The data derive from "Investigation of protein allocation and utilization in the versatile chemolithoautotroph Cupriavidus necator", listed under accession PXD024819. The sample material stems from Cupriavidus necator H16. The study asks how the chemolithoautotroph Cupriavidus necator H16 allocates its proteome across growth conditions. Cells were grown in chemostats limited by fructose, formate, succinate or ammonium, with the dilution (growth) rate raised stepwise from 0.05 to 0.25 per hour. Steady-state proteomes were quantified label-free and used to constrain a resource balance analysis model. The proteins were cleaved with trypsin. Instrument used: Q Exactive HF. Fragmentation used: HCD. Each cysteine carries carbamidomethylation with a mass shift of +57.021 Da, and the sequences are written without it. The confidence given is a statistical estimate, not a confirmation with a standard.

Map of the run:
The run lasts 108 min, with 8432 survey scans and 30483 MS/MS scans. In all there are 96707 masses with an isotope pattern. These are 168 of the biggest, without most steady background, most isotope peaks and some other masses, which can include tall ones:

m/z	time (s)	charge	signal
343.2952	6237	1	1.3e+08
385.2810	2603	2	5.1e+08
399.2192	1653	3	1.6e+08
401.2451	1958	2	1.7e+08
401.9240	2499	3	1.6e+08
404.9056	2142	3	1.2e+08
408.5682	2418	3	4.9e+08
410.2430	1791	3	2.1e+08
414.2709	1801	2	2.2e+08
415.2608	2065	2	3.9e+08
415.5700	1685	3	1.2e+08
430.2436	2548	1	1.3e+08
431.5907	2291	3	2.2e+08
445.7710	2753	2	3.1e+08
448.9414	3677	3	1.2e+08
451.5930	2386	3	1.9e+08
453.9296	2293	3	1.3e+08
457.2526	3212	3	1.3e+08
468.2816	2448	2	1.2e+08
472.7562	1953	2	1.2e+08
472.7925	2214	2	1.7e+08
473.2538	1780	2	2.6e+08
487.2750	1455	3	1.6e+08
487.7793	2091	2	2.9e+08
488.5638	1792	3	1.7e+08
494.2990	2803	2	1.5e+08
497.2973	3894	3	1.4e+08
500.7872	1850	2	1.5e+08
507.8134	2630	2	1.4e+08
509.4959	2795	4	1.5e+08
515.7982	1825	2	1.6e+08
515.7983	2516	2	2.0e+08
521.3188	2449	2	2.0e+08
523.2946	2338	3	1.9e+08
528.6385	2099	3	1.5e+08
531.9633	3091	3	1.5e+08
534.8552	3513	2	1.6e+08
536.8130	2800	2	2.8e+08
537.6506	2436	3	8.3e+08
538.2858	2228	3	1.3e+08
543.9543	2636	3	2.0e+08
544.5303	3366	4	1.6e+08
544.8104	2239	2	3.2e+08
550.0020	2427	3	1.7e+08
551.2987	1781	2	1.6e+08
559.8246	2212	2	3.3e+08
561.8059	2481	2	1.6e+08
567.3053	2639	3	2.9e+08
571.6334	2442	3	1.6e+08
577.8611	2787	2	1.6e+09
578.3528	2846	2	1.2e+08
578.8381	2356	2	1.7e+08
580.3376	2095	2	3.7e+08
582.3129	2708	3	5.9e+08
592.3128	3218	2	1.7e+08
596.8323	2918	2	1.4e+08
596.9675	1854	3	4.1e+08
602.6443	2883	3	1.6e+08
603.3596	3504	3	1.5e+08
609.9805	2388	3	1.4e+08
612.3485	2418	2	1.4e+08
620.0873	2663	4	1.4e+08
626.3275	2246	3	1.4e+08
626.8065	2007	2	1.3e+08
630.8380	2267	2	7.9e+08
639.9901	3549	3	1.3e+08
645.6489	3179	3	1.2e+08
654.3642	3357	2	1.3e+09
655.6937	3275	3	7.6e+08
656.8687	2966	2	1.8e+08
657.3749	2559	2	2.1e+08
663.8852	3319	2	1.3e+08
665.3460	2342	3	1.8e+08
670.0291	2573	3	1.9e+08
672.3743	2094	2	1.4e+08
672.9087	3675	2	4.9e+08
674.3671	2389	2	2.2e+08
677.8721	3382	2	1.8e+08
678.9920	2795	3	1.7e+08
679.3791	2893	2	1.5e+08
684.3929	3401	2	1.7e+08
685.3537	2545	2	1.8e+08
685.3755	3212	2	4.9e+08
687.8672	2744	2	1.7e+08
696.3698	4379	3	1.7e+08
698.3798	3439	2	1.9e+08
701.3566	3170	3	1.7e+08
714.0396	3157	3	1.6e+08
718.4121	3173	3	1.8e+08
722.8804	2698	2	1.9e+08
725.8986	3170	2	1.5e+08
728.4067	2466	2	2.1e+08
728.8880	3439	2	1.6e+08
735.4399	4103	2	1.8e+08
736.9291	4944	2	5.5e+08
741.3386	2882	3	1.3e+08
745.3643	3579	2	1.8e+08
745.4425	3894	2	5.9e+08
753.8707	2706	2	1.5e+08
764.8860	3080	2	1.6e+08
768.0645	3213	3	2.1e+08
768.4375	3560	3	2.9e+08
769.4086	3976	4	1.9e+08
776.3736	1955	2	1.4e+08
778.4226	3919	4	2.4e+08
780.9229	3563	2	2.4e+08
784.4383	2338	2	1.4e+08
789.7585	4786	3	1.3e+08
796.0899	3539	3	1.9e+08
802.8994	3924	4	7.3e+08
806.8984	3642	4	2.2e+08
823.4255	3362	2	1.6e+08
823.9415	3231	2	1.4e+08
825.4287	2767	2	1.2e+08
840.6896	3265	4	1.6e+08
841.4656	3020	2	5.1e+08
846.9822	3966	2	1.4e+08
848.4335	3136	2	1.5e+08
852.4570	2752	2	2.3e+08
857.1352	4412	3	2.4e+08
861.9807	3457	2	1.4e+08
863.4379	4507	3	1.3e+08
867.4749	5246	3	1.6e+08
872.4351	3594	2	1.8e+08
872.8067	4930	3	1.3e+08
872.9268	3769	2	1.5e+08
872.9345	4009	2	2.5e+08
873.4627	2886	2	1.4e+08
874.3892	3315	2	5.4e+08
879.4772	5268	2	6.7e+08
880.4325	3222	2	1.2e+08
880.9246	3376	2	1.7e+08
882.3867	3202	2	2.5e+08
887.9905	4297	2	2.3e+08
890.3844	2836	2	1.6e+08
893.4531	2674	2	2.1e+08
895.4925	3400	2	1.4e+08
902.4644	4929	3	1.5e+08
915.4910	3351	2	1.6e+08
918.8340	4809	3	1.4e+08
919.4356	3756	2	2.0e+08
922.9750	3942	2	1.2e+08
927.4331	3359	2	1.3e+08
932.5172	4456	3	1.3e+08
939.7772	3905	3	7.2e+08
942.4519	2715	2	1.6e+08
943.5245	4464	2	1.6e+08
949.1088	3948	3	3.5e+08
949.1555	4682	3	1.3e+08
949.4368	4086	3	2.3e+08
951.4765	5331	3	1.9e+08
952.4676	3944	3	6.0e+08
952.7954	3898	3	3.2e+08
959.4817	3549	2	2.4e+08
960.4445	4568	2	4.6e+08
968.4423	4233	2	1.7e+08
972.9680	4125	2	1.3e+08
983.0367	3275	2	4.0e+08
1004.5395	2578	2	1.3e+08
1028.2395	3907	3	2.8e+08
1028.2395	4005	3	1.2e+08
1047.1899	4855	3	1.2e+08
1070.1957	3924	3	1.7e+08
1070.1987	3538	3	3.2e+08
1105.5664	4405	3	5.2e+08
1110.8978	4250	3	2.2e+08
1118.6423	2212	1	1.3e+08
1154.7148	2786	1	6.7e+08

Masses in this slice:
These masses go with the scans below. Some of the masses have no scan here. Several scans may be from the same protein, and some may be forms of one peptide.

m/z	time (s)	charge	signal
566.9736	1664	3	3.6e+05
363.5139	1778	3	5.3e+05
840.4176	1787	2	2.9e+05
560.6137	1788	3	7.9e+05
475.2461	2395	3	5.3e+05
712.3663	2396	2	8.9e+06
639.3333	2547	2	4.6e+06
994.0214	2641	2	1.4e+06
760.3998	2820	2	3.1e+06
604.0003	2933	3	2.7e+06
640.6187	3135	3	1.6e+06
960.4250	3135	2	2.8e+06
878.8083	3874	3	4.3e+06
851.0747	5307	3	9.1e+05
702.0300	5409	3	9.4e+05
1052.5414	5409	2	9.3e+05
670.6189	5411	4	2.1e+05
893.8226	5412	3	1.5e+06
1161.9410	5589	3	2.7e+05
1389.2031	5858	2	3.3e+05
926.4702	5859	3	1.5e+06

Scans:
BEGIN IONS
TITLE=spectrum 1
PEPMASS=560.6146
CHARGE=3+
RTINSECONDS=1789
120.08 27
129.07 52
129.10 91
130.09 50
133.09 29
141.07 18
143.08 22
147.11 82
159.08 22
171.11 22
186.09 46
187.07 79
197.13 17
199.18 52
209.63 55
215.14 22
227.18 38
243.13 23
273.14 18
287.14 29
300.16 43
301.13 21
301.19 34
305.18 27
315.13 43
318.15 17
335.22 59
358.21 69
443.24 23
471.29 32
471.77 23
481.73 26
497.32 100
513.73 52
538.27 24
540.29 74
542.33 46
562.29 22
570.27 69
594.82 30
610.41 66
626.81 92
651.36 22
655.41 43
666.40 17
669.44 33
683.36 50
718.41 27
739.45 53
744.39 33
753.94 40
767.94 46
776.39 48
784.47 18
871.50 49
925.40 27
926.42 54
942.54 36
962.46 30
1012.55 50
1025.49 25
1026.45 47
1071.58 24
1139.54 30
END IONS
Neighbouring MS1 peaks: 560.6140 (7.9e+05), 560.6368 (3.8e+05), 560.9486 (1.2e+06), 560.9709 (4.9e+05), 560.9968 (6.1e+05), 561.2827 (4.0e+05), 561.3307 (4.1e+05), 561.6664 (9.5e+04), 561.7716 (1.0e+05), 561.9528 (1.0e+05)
Peptide call: GAGEILLTSM(ox)DRDGTK
Est. probability: 99%
Protein: Imidazole glycerol phosphate synthase subunit HisF (hisF, Q0K693)
Fragment matches: y11++ at 626.81, y1-H2O at 129.10, y1 at 147.11, y10++ at 570.27, y9++ at 513.73, b2 at 129.07, y1-NH3 at 130.09, y12++ at 683.36, y14++ at 776.39, y9 at 1026.45, b3 at 186.09, int. GEI at 300.16, b4 at 315.13, y14-CH4SO++ at 744.39, y10 at 1139.54, y11-CH4SO++ at 594.82, y9-CH4SO at 962.46, a4 at 287.14, y3 at 305.18, y8 at 925.40, y9-CH4SO++ at 481.73, y10-CH4SO++ at 538.27, y12-CH4SO++ at 651.36
Apparently also in the isolation window: RLGAVIEASDVRPAVK, charge 3, m/z 561.00; its peaks: b5 at 497.32, b6 at 610.41, y6 at 669.44, b7 at 739.45, y7 at 784.47, y8 at 871.50, y9 at 942.54, b10 at 1012.55, y10 at 1071.58

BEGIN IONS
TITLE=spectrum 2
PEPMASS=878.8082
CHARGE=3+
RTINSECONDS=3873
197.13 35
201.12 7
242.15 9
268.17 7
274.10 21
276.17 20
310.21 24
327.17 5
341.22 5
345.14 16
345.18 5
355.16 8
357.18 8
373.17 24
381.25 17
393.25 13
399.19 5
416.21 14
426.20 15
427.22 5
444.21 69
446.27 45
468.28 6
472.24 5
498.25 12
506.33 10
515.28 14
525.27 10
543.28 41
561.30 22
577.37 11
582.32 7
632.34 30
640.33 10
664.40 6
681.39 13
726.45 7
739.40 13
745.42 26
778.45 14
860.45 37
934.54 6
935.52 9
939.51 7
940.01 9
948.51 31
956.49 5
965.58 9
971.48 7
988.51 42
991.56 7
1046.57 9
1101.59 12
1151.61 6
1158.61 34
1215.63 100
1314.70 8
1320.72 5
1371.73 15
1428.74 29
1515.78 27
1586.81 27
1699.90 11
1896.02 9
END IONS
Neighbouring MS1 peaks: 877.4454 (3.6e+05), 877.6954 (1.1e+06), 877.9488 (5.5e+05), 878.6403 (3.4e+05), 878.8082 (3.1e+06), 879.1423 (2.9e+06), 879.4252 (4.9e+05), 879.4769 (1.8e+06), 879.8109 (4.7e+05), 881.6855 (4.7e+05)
Peptide call: AVSDAVPVPVIASGGVGGLQDLADGITR
Est. probability: 99%
Protein: Imidazole glycerol phosphate synthase subunit HisF (hisF, Q0K693)
Fragment matches: y12 at 1215.63, b5 at 444.21, y4 at 446.27, y9 at 988.51, b6 at 543.28, y8 at 860.45, int. VP at 197.13, y11 at 1158.61, y20++ at 948.51, y6 at 632.34, y15 at 1428.74, y16 at 1515.78, y17 at 1586.81, y7 at 745.42, int. PVI at 310.21, b4 at 373.17, y5 at 561.30, int. SDA at 274.10, y2 at 276.17, int. PVIA at 381.25, b5-H2O at 426.20, y14 at 1371.73, a6 at 515.28, a5 at 416.21, int. VPVP at 393.25, b8 at 739.40, y10 at 1101.59, int. PVPVIA at 577.37, y18 at 1699.90, b6-H2O at 525.27, b7 at 640.33, int. PVPVI at 506.33, b10 at 935.52, y22++ at 1046.57, y20 at 1896.02, int. LQ at 242.15, y20-H2O++ isotope at 940.01, b4-H2O at 355.16, y13 at 1314.70, int. LQD at 357.18, int. AVP at 268.17, y9-NH3 at 971.48, y20-H2O++ at 939.51, int. PVIAS at 468.28, a4 at 345.18, b15 at 1320.72

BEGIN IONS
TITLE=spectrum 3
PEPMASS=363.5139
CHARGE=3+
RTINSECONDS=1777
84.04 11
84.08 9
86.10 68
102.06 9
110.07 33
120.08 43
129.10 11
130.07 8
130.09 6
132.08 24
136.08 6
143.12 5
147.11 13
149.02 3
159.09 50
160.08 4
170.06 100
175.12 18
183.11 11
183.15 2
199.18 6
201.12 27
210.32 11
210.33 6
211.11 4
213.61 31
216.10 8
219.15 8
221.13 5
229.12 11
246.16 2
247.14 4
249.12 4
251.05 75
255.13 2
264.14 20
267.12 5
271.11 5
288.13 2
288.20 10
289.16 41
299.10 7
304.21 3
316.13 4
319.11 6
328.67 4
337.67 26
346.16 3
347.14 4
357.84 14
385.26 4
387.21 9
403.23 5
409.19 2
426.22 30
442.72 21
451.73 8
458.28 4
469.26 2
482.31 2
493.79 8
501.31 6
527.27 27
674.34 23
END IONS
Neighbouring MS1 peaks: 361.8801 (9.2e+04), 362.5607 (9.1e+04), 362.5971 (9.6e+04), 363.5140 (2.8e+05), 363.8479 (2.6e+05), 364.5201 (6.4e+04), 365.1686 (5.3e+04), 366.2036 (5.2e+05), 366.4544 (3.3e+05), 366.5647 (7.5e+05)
Peptide call: WEVFTHGGR
Est. probability: 99%
Protein: Imidazole glycerol phosphate synthase subunit HisF (hisF, Q0K693)
Fragment matches: W immonium at 159.09, F immonium at 120.08, y3 at 289.16, H immonium at 110.07, y4++ at 213.61, y4 at 426.22, int. EV-CO at 201.12, y5 at 527.27, y6++ at 337.67, y6 at 674.34, y8-H2O++ at 442.72, y5++ at 264.14, y1 at 175.12, parent-NH3+++ at 357.84, int. EV at 229.12, E-H2O immonium at 84.04, E immonium at 102.06, y7++ at 387.21, y8++ at 451.73, int. VF-CO at 219.15, int. FT-CO at 221.13, y6-H2O++ at 328.67, int. VF at 247.14, int. FT at 249.12, b2 at 316.13, int. EV-H2O at 211.11, y5-H2O++ at 255.13, a2 at 288.13, y4-NH3 at 409.19

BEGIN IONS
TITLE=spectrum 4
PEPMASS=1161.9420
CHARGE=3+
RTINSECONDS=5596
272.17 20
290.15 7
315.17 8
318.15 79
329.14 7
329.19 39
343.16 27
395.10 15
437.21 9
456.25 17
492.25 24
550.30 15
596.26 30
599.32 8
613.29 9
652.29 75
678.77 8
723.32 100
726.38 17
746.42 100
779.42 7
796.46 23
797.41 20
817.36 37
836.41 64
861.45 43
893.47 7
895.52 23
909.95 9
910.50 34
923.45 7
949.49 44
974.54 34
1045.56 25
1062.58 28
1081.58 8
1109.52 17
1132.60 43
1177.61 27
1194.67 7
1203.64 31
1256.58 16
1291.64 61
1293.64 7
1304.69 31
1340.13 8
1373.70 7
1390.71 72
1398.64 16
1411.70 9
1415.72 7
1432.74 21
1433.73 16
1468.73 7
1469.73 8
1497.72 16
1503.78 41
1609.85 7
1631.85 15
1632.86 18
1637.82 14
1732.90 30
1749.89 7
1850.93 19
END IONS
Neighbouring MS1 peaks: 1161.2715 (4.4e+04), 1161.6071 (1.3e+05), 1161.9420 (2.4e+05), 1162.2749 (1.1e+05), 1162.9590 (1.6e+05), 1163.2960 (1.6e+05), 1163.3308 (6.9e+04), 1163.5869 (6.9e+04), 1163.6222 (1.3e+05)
Peptide call: GLGNDGVIALSIDDAGPAITQIVNDLLLACYGPR with an M+2 precursor
Est. probability: 99%
Protein: SMC family ATPase (PHG289, Q7WX53)
Fragment matches: y6 at 723.32, y5 at 652.29, y12 at 1390.71, y7 at 836.41, y11 at 1291.64, y8 at 949.49, y3 at 329.19, b10 at 910.50, b7-NH3 at 596.26, y15 at 1732.90, y9 at 1062.58, int. NDL at 343.16, y10 at 1177.61, y4 at 492.25, b9 at 797.41, y2 at 272.17, b20 at 1850.93, y14 isotope at 1632.86, b8 at 726.38, int. NDLL at 456.25, y14 at 1631.85, b15 at 1411.70, b7 at 613.29, b16 isotope at 1469.73, b19 at 1749.89, y12-NH3 at 1373.70, int. VND at 329.14, b10-NH3 at 893.47, b16 at 1468.73

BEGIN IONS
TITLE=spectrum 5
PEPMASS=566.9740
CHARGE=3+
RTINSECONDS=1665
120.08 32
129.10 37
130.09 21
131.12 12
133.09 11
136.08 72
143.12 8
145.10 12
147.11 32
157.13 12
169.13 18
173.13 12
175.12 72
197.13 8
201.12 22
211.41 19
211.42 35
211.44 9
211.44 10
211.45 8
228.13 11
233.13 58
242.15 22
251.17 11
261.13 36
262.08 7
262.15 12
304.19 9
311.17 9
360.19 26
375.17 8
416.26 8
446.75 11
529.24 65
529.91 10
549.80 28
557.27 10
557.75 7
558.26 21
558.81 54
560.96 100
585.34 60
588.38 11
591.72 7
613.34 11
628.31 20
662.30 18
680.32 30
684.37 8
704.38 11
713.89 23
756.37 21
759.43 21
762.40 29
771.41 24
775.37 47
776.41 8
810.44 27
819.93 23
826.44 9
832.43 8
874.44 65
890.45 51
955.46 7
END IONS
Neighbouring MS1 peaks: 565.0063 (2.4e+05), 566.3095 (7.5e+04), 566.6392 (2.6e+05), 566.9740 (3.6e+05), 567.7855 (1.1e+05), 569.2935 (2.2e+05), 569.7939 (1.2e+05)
Peptide call: RDAADVQAQLEAVRR with an M+1 precursor
Est. probability: 99%
Protein: SMC family ATPase (PHG289, Q7WX53)
Fragment matches: parent-NH3+++ at 560.96, y1 at 175.12, b5 at 529.24, y10++ at 585.34, b14++ at 762.40, y14++ at 771.41, y13++ at 713.89, b7 at 756.37, b6 at 628.31, y5-NH3 at 613.34, y4++ at 251.17, b9 at 955.46

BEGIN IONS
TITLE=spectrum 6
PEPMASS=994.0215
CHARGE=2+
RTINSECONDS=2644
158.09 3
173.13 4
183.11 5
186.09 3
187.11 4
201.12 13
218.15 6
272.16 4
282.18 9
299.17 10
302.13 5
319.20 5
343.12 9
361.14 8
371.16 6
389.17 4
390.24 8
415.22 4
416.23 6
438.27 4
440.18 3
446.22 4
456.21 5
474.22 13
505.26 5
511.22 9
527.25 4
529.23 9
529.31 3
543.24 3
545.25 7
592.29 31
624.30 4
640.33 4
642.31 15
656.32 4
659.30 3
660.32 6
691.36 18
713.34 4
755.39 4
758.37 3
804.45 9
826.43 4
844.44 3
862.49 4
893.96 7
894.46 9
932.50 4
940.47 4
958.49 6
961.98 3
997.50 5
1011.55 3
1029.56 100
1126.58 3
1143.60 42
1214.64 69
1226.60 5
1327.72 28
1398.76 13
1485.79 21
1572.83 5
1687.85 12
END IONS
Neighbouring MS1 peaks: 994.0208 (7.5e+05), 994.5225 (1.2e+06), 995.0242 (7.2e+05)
Peptide call: ISVN(deam)SSAIANPQLVSDATAK
Est. probability: 99%
Protein: Imidazole glycerol phosphate synthase subunit HisF (hisF, Q0K693)
Fragment matches: y10 at 1029.56, y12 at 1214.64, y11 at 1143.60, y6 at 592.29, y13 at 1327.72, y15 at 1485.79, y7 at 691.36, b7-H2O at 642.31, b2 at 201.12, y14 at 1398.76, y17 at 1687.85, int. IAN at 299.17, y8 at 804.45, y18++ isotope at 894.46, b3-H2O at 282.18, y4 at 390.24, int. N(deam)SSA at 361.14, y18++ at 893.96, b7 at 660.32, b10 at 958.49, y2 at 218.15, y3 at 319.20, int. SVN(deam) at 302.13, y5 at 505.26, y16 at 1572.83, b2-H2O at 183.11, a2 at 173.13, int. PQLV at 438.27, y9 at 932.50, int. PQLVSD at 640.33, b4 at 415.22, b9-H2O at 826.43, int. SAI at 272.16, int. SV at 187.11, b8-H2O at 755.39, b10-H2O at 940.47, int. SVN(deam)S at 389.17, y11-NH3 at 1126.58, int. AN at 186.09, y10-H2O at 1011.55, int. AN-CO at 158.09, b9 at 844.44

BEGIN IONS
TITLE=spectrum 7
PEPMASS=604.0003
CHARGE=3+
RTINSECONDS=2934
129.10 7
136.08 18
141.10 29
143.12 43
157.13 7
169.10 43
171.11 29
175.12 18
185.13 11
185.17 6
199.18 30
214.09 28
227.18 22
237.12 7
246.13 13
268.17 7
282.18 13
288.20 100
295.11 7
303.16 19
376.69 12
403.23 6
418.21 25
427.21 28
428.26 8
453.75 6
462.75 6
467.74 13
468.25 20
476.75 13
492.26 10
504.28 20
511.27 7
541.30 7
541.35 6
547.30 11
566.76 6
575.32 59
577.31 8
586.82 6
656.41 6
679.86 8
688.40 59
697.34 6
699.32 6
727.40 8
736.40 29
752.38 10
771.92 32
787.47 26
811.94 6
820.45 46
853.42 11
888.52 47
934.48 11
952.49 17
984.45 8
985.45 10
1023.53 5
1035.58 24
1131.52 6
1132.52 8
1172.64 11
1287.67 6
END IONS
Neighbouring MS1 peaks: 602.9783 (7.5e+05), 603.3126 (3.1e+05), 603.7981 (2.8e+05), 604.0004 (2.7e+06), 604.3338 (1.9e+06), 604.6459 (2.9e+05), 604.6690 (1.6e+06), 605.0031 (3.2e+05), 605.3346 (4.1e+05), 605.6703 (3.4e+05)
Peptide call: VAPALADHFTVIATDLR
Est. probability: 99%
Protein: Alpha/beta hydrolase (H16_A0197, Q0KF72)
Fragment matches: y2 at 288.20, y5 at 575.32, y6 at 688.40, y8 at 888.52, y15++ at 820.45, a2 at 143.12, int. AP at 169.10, y14++ at 771.92, y13++ at 736.40, int. AP-CO at 141.10, b2 at 171.11, y7 at 787.47, y9 at 1035.58, int. PALAD at 468.25, y4 at 504.28, y1 at 175.12, int. PAL at 282.18, y15+++ at 547.30, y10 at 1172.64, int. AL at 185.13, y12++ at 679.86, y13-H2O++ at 727.40, int. AL-CO at 157.13, b3 at 268.17, y10++ at 586.82, y3 at 403.23, y11 at 1287.67, b10 at 1023.53
Apparently also in the isolation window: LLLATYFDTAADHAQR, charge 3, m/z 602.64; its peaks: b2 at 227.18, y4 at 511.27, y6 at 697.34, y9 at 984.45, y10 at 1131.52

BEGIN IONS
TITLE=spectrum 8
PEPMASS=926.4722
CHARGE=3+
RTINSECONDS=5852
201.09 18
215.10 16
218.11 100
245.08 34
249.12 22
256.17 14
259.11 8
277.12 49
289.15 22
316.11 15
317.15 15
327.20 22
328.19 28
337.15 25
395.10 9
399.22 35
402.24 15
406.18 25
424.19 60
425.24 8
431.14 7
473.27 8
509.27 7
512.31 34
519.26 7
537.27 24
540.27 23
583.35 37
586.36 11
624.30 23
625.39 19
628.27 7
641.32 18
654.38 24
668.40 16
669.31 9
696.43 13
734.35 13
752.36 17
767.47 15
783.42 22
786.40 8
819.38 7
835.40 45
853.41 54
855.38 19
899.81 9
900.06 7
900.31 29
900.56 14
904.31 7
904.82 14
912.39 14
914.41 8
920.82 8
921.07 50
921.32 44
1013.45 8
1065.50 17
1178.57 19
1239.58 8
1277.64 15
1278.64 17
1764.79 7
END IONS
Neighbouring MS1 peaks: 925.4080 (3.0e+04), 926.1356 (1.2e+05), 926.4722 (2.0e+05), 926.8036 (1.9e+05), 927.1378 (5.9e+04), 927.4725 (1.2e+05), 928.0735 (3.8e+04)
Peptide call: EFFISQTPDLVDEADGVIDVLALAAQ with an M+1 precursor
Est. probability: 99%
Protein: SMC family ATPase (PHG289, Q7WX53)
Fragment matches: y2 at 218.11, b3 at 424.19, b7 at 853.41, b2 at 277.12, b7-H2O at 835.40, int. DVLA at 399.22, int. DE at 245.08, int. DLV at 328.19, b3-H2O at 406.18, b4 at 537.27, int. PDLVD at 540.27, b5 at 624.30, int. ALAA at 327.20, y3 at 289.15, y8-NH3 at 783.42, a2 at 249.12, b10 at 1178.57, y2-NH3 at 201.09, b6 at 752.36, b9 at 1065.50, b11 isotope at 1278.64, int. VD at 215.10, y7-NH3 at 668.40, y4 at 402.24, int. SQT at 317.15, int. DEA at 316.11, b11 at 1277.64, int. ALA at 256.17, b6-H2O at 734.35, y6 at 586.36, int. PDLVDE at 669.31, y5 at 473.27, int. PDLV at 425.24, b2-H2O at 259.11, int. DEAD at 431.14, b4-H2O at 519.26, a4 at 509.27, b16 at 1764.79

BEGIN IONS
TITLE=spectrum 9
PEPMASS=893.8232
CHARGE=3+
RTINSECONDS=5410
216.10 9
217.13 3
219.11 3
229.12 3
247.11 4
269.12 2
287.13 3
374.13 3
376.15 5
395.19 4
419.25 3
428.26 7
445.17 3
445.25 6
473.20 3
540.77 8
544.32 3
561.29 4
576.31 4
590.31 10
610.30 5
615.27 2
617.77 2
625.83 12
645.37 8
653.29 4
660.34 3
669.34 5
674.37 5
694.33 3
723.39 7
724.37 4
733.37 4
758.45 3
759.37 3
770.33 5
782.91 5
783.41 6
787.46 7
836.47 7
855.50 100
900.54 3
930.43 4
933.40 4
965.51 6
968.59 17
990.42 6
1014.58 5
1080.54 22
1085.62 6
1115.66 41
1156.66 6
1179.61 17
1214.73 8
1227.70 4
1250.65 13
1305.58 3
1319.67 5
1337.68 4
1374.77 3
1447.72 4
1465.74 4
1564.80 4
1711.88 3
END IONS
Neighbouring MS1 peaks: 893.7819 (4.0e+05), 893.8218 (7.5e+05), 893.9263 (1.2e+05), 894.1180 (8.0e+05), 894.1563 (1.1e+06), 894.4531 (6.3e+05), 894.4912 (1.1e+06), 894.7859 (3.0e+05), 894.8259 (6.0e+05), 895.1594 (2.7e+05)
Peptide call: DLMLHIIEDVASQVFIPLTVGGGVR
Est. probability: 99%
Protein: Imidazole glycerol phosphate synthase subunit HisF (hisF, Q0K693)
Fragment matches: y9 at 855.50, y11 at 1115.66, b9 at 1080.54, b10 at 1179.61, y10 at 968.59, b11 at 1250.65, b11++ at 625.83, b10++ at 590.31, int. SQ at 216.10, y12 at 1214.73, y7 at 645.37, b9++ at 540.77, b7 at 836.47, b6 at 723.39, y9++ at 428.26, b8 at 965.51, b14++ isotope at 783.41, y5 at 445.25, b14++ at 782.91, b5 at 610.30, b12-H2O at 1319.67, b12++ at 669.34, b13-H2O++ at 724.37, b14 at 1564.80, b13-H2O at 1447.72, b13 at 1465.74, b12 at 1337.68, b13++ at 733.37, b12-H2O++ at 660.34, int. ASQ at 287.13, y6 at 544.32, y8 at 758.45, b2 at 229.12, b15 at 1711.88, y9-H2O++ at 419.25, int. ASQ-H2O at 269.12

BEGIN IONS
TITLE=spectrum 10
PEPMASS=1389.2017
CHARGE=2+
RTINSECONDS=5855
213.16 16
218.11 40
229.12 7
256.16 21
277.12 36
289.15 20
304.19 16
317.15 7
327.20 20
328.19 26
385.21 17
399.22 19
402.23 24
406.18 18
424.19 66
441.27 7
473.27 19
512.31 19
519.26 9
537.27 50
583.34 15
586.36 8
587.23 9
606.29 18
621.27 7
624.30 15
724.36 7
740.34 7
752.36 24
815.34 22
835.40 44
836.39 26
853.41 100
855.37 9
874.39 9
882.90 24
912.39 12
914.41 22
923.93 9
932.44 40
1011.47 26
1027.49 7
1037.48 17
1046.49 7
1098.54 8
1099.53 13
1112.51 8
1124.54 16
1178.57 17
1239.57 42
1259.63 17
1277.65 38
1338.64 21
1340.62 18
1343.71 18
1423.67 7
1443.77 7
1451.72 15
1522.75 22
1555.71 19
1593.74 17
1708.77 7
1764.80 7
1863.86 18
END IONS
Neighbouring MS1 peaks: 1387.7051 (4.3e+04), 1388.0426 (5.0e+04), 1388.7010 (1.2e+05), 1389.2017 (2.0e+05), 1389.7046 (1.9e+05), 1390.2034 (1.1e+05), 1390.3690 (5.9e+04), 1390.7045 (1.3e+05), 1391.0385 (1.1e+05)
Peptide call: EFFISQTPDLVDEADGVIDVLALAAQ with an M+1 precursor
Est. probability: 99%
Protein: SMC family ATPase (PHG289, Q7WX53)
Fragment matches: b7 at 853.41, b3 at 424.19, b4 at 537.27, b7-H2O at 835.40, y2 at 218.11, b11 at 1277.65, b2 at 277.12, int. DLV at 328.19, b6 at 752.36, y4 at 402.23, int. ALA at 256.16, y3 at 289.15, int. ALAA at 327.20, y5 at 473.27, int. DVLA at 399.22, b3-H2O at 406.18, b5-H2O at 606.29, b17 at 1863.86, b10 at 1178.57, b11-H2O at 1259.63, y4-NH3 at 385.21, int. LV at 213.16, b5 at 624.30, b4-H2O at 519.26, y6 at 586.36, int. SQT at 317.15, b16 at 1764.80, int. DL at 229.12, a6 at 724.36, int. IDVL at 441.27

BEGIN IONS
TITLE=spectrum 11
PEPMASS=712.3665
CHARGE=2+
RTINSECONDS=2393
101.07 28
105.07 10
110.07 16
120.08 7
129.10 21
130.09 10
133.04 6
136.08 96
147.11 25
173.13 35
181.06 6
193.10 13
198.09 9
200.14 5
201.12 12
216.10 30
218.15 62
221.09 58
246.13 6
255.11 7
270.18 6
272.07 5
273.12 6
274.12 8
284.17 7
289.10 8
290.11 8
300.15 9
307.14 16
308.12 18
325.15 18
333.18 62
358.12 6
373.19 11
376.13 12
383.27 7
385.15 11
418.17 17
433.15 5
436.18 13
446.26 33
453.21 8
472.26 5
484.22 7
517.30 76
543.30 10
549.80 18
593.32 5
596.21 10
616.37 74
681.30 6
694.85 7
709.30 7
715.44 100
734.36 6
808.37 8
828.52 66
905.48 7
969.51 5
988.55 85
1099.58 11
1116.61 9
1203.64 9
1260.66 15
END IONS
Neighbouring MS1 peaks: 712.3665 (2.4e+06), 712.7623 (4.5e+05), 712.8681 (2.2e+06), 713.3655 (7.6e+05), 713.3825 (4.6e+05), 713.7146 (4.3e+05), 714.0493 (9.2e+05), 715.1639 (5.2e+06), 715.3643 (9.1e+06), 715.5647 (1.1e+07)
Peptide call: YGSQCIVVAIDAK
Est. probability: 99%
Protein: Imidazole glycerol phosphate synthase subunit HisF (hisF, Q0K693)
Fragment matches: y7 at 715.44, Y immonium at 136.08, y9 at 988.55, y5 at 517.30, y6 at 616.37, y8 at 828.52, y2 at 218.15, y3 at 333.18, b2 at 221.09, y4 at 446.26, int. SQ at 216.10, Q immonium at 101.07, y1 at 147.11, y1-H2O at 129.10, y10-H2O++ at 549.80, b3 at 308.12, b4-H2O at 418.17, y12 at 1260.66, a2 at 193.10, b4 at 436.18, y2-NH3 at 201.12, int. SQC at 376.13, int. CIV at 373.19, y10-NH3 at 1099.58, y1-NH3 at 130.09, b5 at 596.21, y10 at 1116.61, y11 at 1203.64, int. AID at 300.15, int. SQ-H2O at 198.09, int. CI at 274.12, b3-H2O at 290.11, int. QC at 289.10, b7 at 808.37, int. IVVA at 383.27, int. GSQ-H2O at 255.11, b6 at 709.30, int. CI-CO at 246.13, a6 at 681.30, C(cam) immonium at 133.04, int. GSQ at 273.12, int. VVA at 270.18, int. SQC-H2O at 358.12, y2-H2O at 200.14, y11-H2O++ at 593.32, int. GSQC at 433.15, int. CIVV at 472.26

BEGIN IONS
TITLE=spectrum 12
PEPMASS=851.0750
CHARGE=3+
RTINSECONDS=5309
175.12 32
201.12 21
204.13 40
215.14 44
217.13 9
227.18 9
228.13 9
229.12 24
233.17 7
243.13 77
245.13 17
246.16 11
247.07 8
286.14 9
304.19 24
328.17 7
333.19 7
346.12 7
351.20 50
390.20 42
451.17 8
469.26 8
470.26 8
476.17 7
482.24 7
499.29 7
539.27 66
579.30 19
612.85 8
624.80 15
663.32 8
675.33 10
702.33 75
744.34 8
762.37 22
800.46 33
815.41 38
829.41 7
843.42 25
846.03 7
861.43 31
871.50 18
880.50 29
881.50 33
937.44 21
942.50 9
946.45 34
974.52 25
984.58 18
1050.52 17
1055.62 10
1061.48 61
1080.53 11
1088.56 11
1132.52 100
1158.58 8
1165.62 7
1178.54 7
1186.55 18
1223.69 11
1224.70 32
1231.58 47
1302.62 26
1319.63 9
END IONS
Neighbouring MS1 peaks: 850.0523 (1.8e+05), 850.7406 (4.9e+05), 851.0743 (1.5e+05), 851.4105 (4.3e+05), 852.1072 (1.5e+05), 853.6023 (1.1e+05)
Peptide call: LEFLGDSVLNCAVADMLYGMFGK with an M+1 precursor
Est. probability: 99%
Protein: Ribonuclease 3 (rnc, Q0K8N3)
Fragment matches: y10 at 1132.52, b2 at 243.13, y6 at 702.33, y5 at 539.27, y9 at 1061.48, y3 at 351.20, y11 at 1231.58, a2 at 215.14, b3 at 390.20, y2 at 204.13, y7 at 815.41, y8 at 946.45, b8 at 861.43, y12 at 1302.62, b8-H2O at 843.42, b9 at 974.52, b7 at 762.37, b10 at 1088.56, b6 at 675.33, int. LN at 228.13, int. LGD at 286.14, b12 at 1319.63, int. DM at 247.07, int. NCA at 346.12, y4 at 482.24, y3-H2O at 333.19

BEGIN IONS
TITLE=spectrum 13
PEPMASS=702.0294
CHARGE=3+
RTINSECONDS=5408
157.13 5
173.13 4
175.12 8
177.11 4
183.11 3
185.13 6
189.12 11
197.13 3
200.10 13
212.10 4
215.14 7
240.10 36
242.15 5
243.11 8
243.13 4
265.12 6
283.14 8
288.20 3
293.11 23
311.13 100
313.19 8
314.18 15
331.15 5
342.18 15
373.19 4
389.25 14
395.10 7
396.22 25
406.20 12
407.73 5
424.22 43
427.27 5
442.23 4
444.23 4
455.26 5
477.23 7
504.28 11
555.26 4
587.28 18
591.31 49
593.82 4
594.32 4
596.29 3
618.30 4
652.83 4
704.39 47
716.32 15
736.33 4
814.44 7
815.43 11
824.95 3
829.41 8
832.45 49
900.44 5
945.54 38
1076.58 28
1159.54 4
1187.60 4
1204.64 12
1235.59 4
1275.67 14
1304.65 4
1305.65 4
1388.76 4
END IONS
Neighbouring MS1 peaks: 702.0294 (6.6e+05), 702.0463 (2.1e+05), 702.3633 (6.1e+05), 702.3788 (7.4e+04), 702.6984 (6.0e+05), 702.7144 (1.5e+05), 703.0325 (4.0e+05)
Peptide call: (pyro)-QQALYEIAQMLQLSDTLR
Est. probability: 99%
Protein: Ribonuclease 3 (rnc, Q0K8N3)
Fragment matches: b3 at 311.13, y5 at 591.31, y7 at 832.45, y6 at 704.39, b4 at 424.22, y8 at 945.54, b2 at 240.10, y9 at 1076.58, a4 at 396.22, int. YE at 293.11, b5 at 587.28, b6 at 716.32, y3 at 389.25, y11 at 1275.67, int. QA at 200.10, int. LYE at 406.20, y10 at 1204.64, y7-NH3 at 815.43, y4 at 504.28, b7 at 829.41, y1 at 175.12, a3 at 283.14, int. QAL at 313.19, int. ALYE at 477.23, y7-H2O at 814.44, int. TL at 215.14, int. AL at 185.13, int. YE-CO at 265.12, int. AQM at 331.15, b8 at 900.44, int. AL-CO at 157.13, int. LQ at 242.15, y7-H2O++ at 407.73, int. EI at 243.13, a2 at 212.10, int. IAQM at 444.23, y10-H2O++ isotope at 594.32, y10-NH3 at 1187.60, int. QML at 373.19, y12 at 1388.76, y10-H2O++ at 593.82, int. EIAQ at 442.23, b10 at 1159.54, y2 at 288.20, int. TL-H2O at 197.13

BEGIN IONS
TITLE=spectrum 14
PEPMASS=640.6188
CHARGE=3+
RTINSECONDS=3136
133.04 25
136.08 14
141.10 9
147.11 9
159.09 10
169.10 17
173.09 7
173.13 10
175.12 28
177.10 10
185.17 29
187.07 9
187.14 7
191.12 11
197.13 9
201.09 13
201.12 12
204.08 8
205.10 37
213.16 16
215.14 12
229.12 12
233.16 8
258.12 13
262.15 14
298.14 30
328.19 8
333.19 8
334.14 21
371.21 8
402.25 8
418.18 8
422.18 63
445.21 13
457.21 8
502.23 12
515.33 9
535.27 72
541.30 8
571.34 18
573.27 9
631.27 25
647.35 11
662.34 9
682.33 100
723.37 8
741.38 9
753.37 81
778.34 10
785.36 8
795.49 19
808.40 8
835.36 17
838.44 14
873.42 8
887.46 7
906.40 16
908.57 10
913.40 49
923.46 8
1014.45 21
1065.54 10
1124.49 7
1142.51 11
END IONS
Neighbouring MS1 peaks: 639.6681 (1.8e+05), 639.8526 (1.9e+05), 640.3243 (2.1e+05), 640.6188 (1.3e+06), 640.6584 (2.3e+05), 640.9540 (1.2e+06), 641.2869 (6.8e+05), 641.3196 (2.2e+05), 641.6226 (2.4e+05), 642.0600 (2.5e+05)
Peptide call: FGEPAEFGATCAFLCSR
Est. probability: 99%
Protein: Dehydrogenase with different specificities (Related to short-chain alcohol dehydrogenases) (H16_A0931, Q0KD44)
Fragment matches: y5 at 682.33, y6 at 753.37, y4 at 535.27, y3 at 422.18, y7 at 913.40, b2 at 205.10, int. EPA at 298.14, y1 at 175.12, C(cam) immonium at 133.04, b6 at 631.27, b3 at 334.14, y8 at 1014.45, b8 at 835.36, int. PA at 169.10, b9 at 906.40, y2 at 262.15, int. PAEF at 445.21, int. AE at 201.09, b5 at 502.23, y10 at 1142.51, b7 at 778.34, a2 at 177.10, int. PAEFGA at 573.27, int. GE at 187.07, int. PA-CO at 141.10, y7++ at 457.21, int. AT at 173.09, y10-H2O at 1124.49

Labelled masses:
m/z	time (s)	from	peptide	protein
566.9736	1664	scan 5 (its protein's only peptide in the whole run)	RDAADVQAQLEAVRR with an M+1 precursor	PHG289 (rests on one peptide)
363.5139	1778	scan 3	WEVFTHGGR	hisF
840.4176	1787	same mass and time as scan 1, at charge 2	GAGEILLTSM(ox)DRDGTK	hisF
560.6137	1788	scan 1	GAGEILLTSM(ox)DRDGTK	hisF
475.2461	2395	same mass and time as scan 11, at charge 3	YGSQCIVVAIDAK	hisF
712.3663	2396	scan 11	YGSQCIVVAIDAK	hisF
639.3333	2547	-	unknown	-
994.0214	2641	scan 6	ISVN(deam)SSAIANPQLVSDATAK	hisF
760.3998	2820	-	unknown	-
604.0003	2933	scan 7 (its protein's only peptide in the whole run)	VAPALADHFTVIATDLR	Alpha/beta hydrolase (Q0KF72) (rests on one peptide)
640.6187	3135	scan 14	FGEPAEFGATCAFLCSR	Dehydrogenase with different specificities (Related to short-chain alcohol dehydrogenases) (Q0KD44)
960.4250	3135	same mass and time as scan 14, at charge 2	FGEPAEFGATCAFLCSR	Dehydrogenase with different specificities (Related to short-chain alcohol dehydrogenases) (Q0KD44)
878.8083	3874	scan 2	AVSDAVPVPVIASGGVGGLQDLADGITR	hisF
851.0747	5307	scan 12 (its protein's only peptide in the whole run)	LEFLGDSVLNCAVADMLYGMFGK with an M+1 precursor	rnc (rests on one peptide)
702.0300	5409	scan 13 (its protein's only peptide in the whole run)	(pyro)-QQALYEIAQMLQLSDTLR	rnc (rests on one peptide)
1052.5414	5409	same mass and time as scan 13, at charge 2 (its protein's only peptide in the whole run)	(pyro)-QQALYEIAQMLQLSDTLR	rnc (rests on one peptide)
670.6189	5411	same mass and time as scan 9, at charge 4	DLMLHIIEDVASQVFIPLTVGGGVR	hisF
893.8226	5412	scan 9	DLMLHIIEDVASQVFIPLTVGGGVR	hisF
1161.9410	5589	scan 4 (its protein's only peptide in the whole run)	GLGNDGVIALSIDDAGPAITQIVNDLLLACYGPR with an M+2 precursor	PHG289 (rests on one peptide)
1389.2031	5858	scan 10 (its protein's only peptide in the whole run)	EFFISQTPDLVDEADGVIDVLALAAQ with an M+1 precursor	PHG289 (rests on one peptide)
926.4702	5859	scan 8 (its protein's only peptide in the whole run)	EFFISQTPDLVDEADGVIDVLALAAQ with an M+1 precursor	PHG289 (rests on one peptide)

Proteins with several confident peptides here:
- Scans 1, 2, 3, 6, 9 and 11: 6 peptides of Imidazole glycerol phosphate synthase subunit HisF (hisF, Q0K693). These scans cover residues 60-84, 100-132, 143-151, 169-184 and 194-221 of its 256 residues.
- Scans 4, 5, 8 and 10: 3 peptides of SMC family ATPase (PHG289, Q7WX53). These scans cover residues 518-532, 614-647 and 749-774 of its 774 residues.
- Scans 12 and 13: 2 peptides of Ribonuclease 3 (rnc, Q0K8N3). These scans cover residues 37-59 and 75-92 of its 256 residues.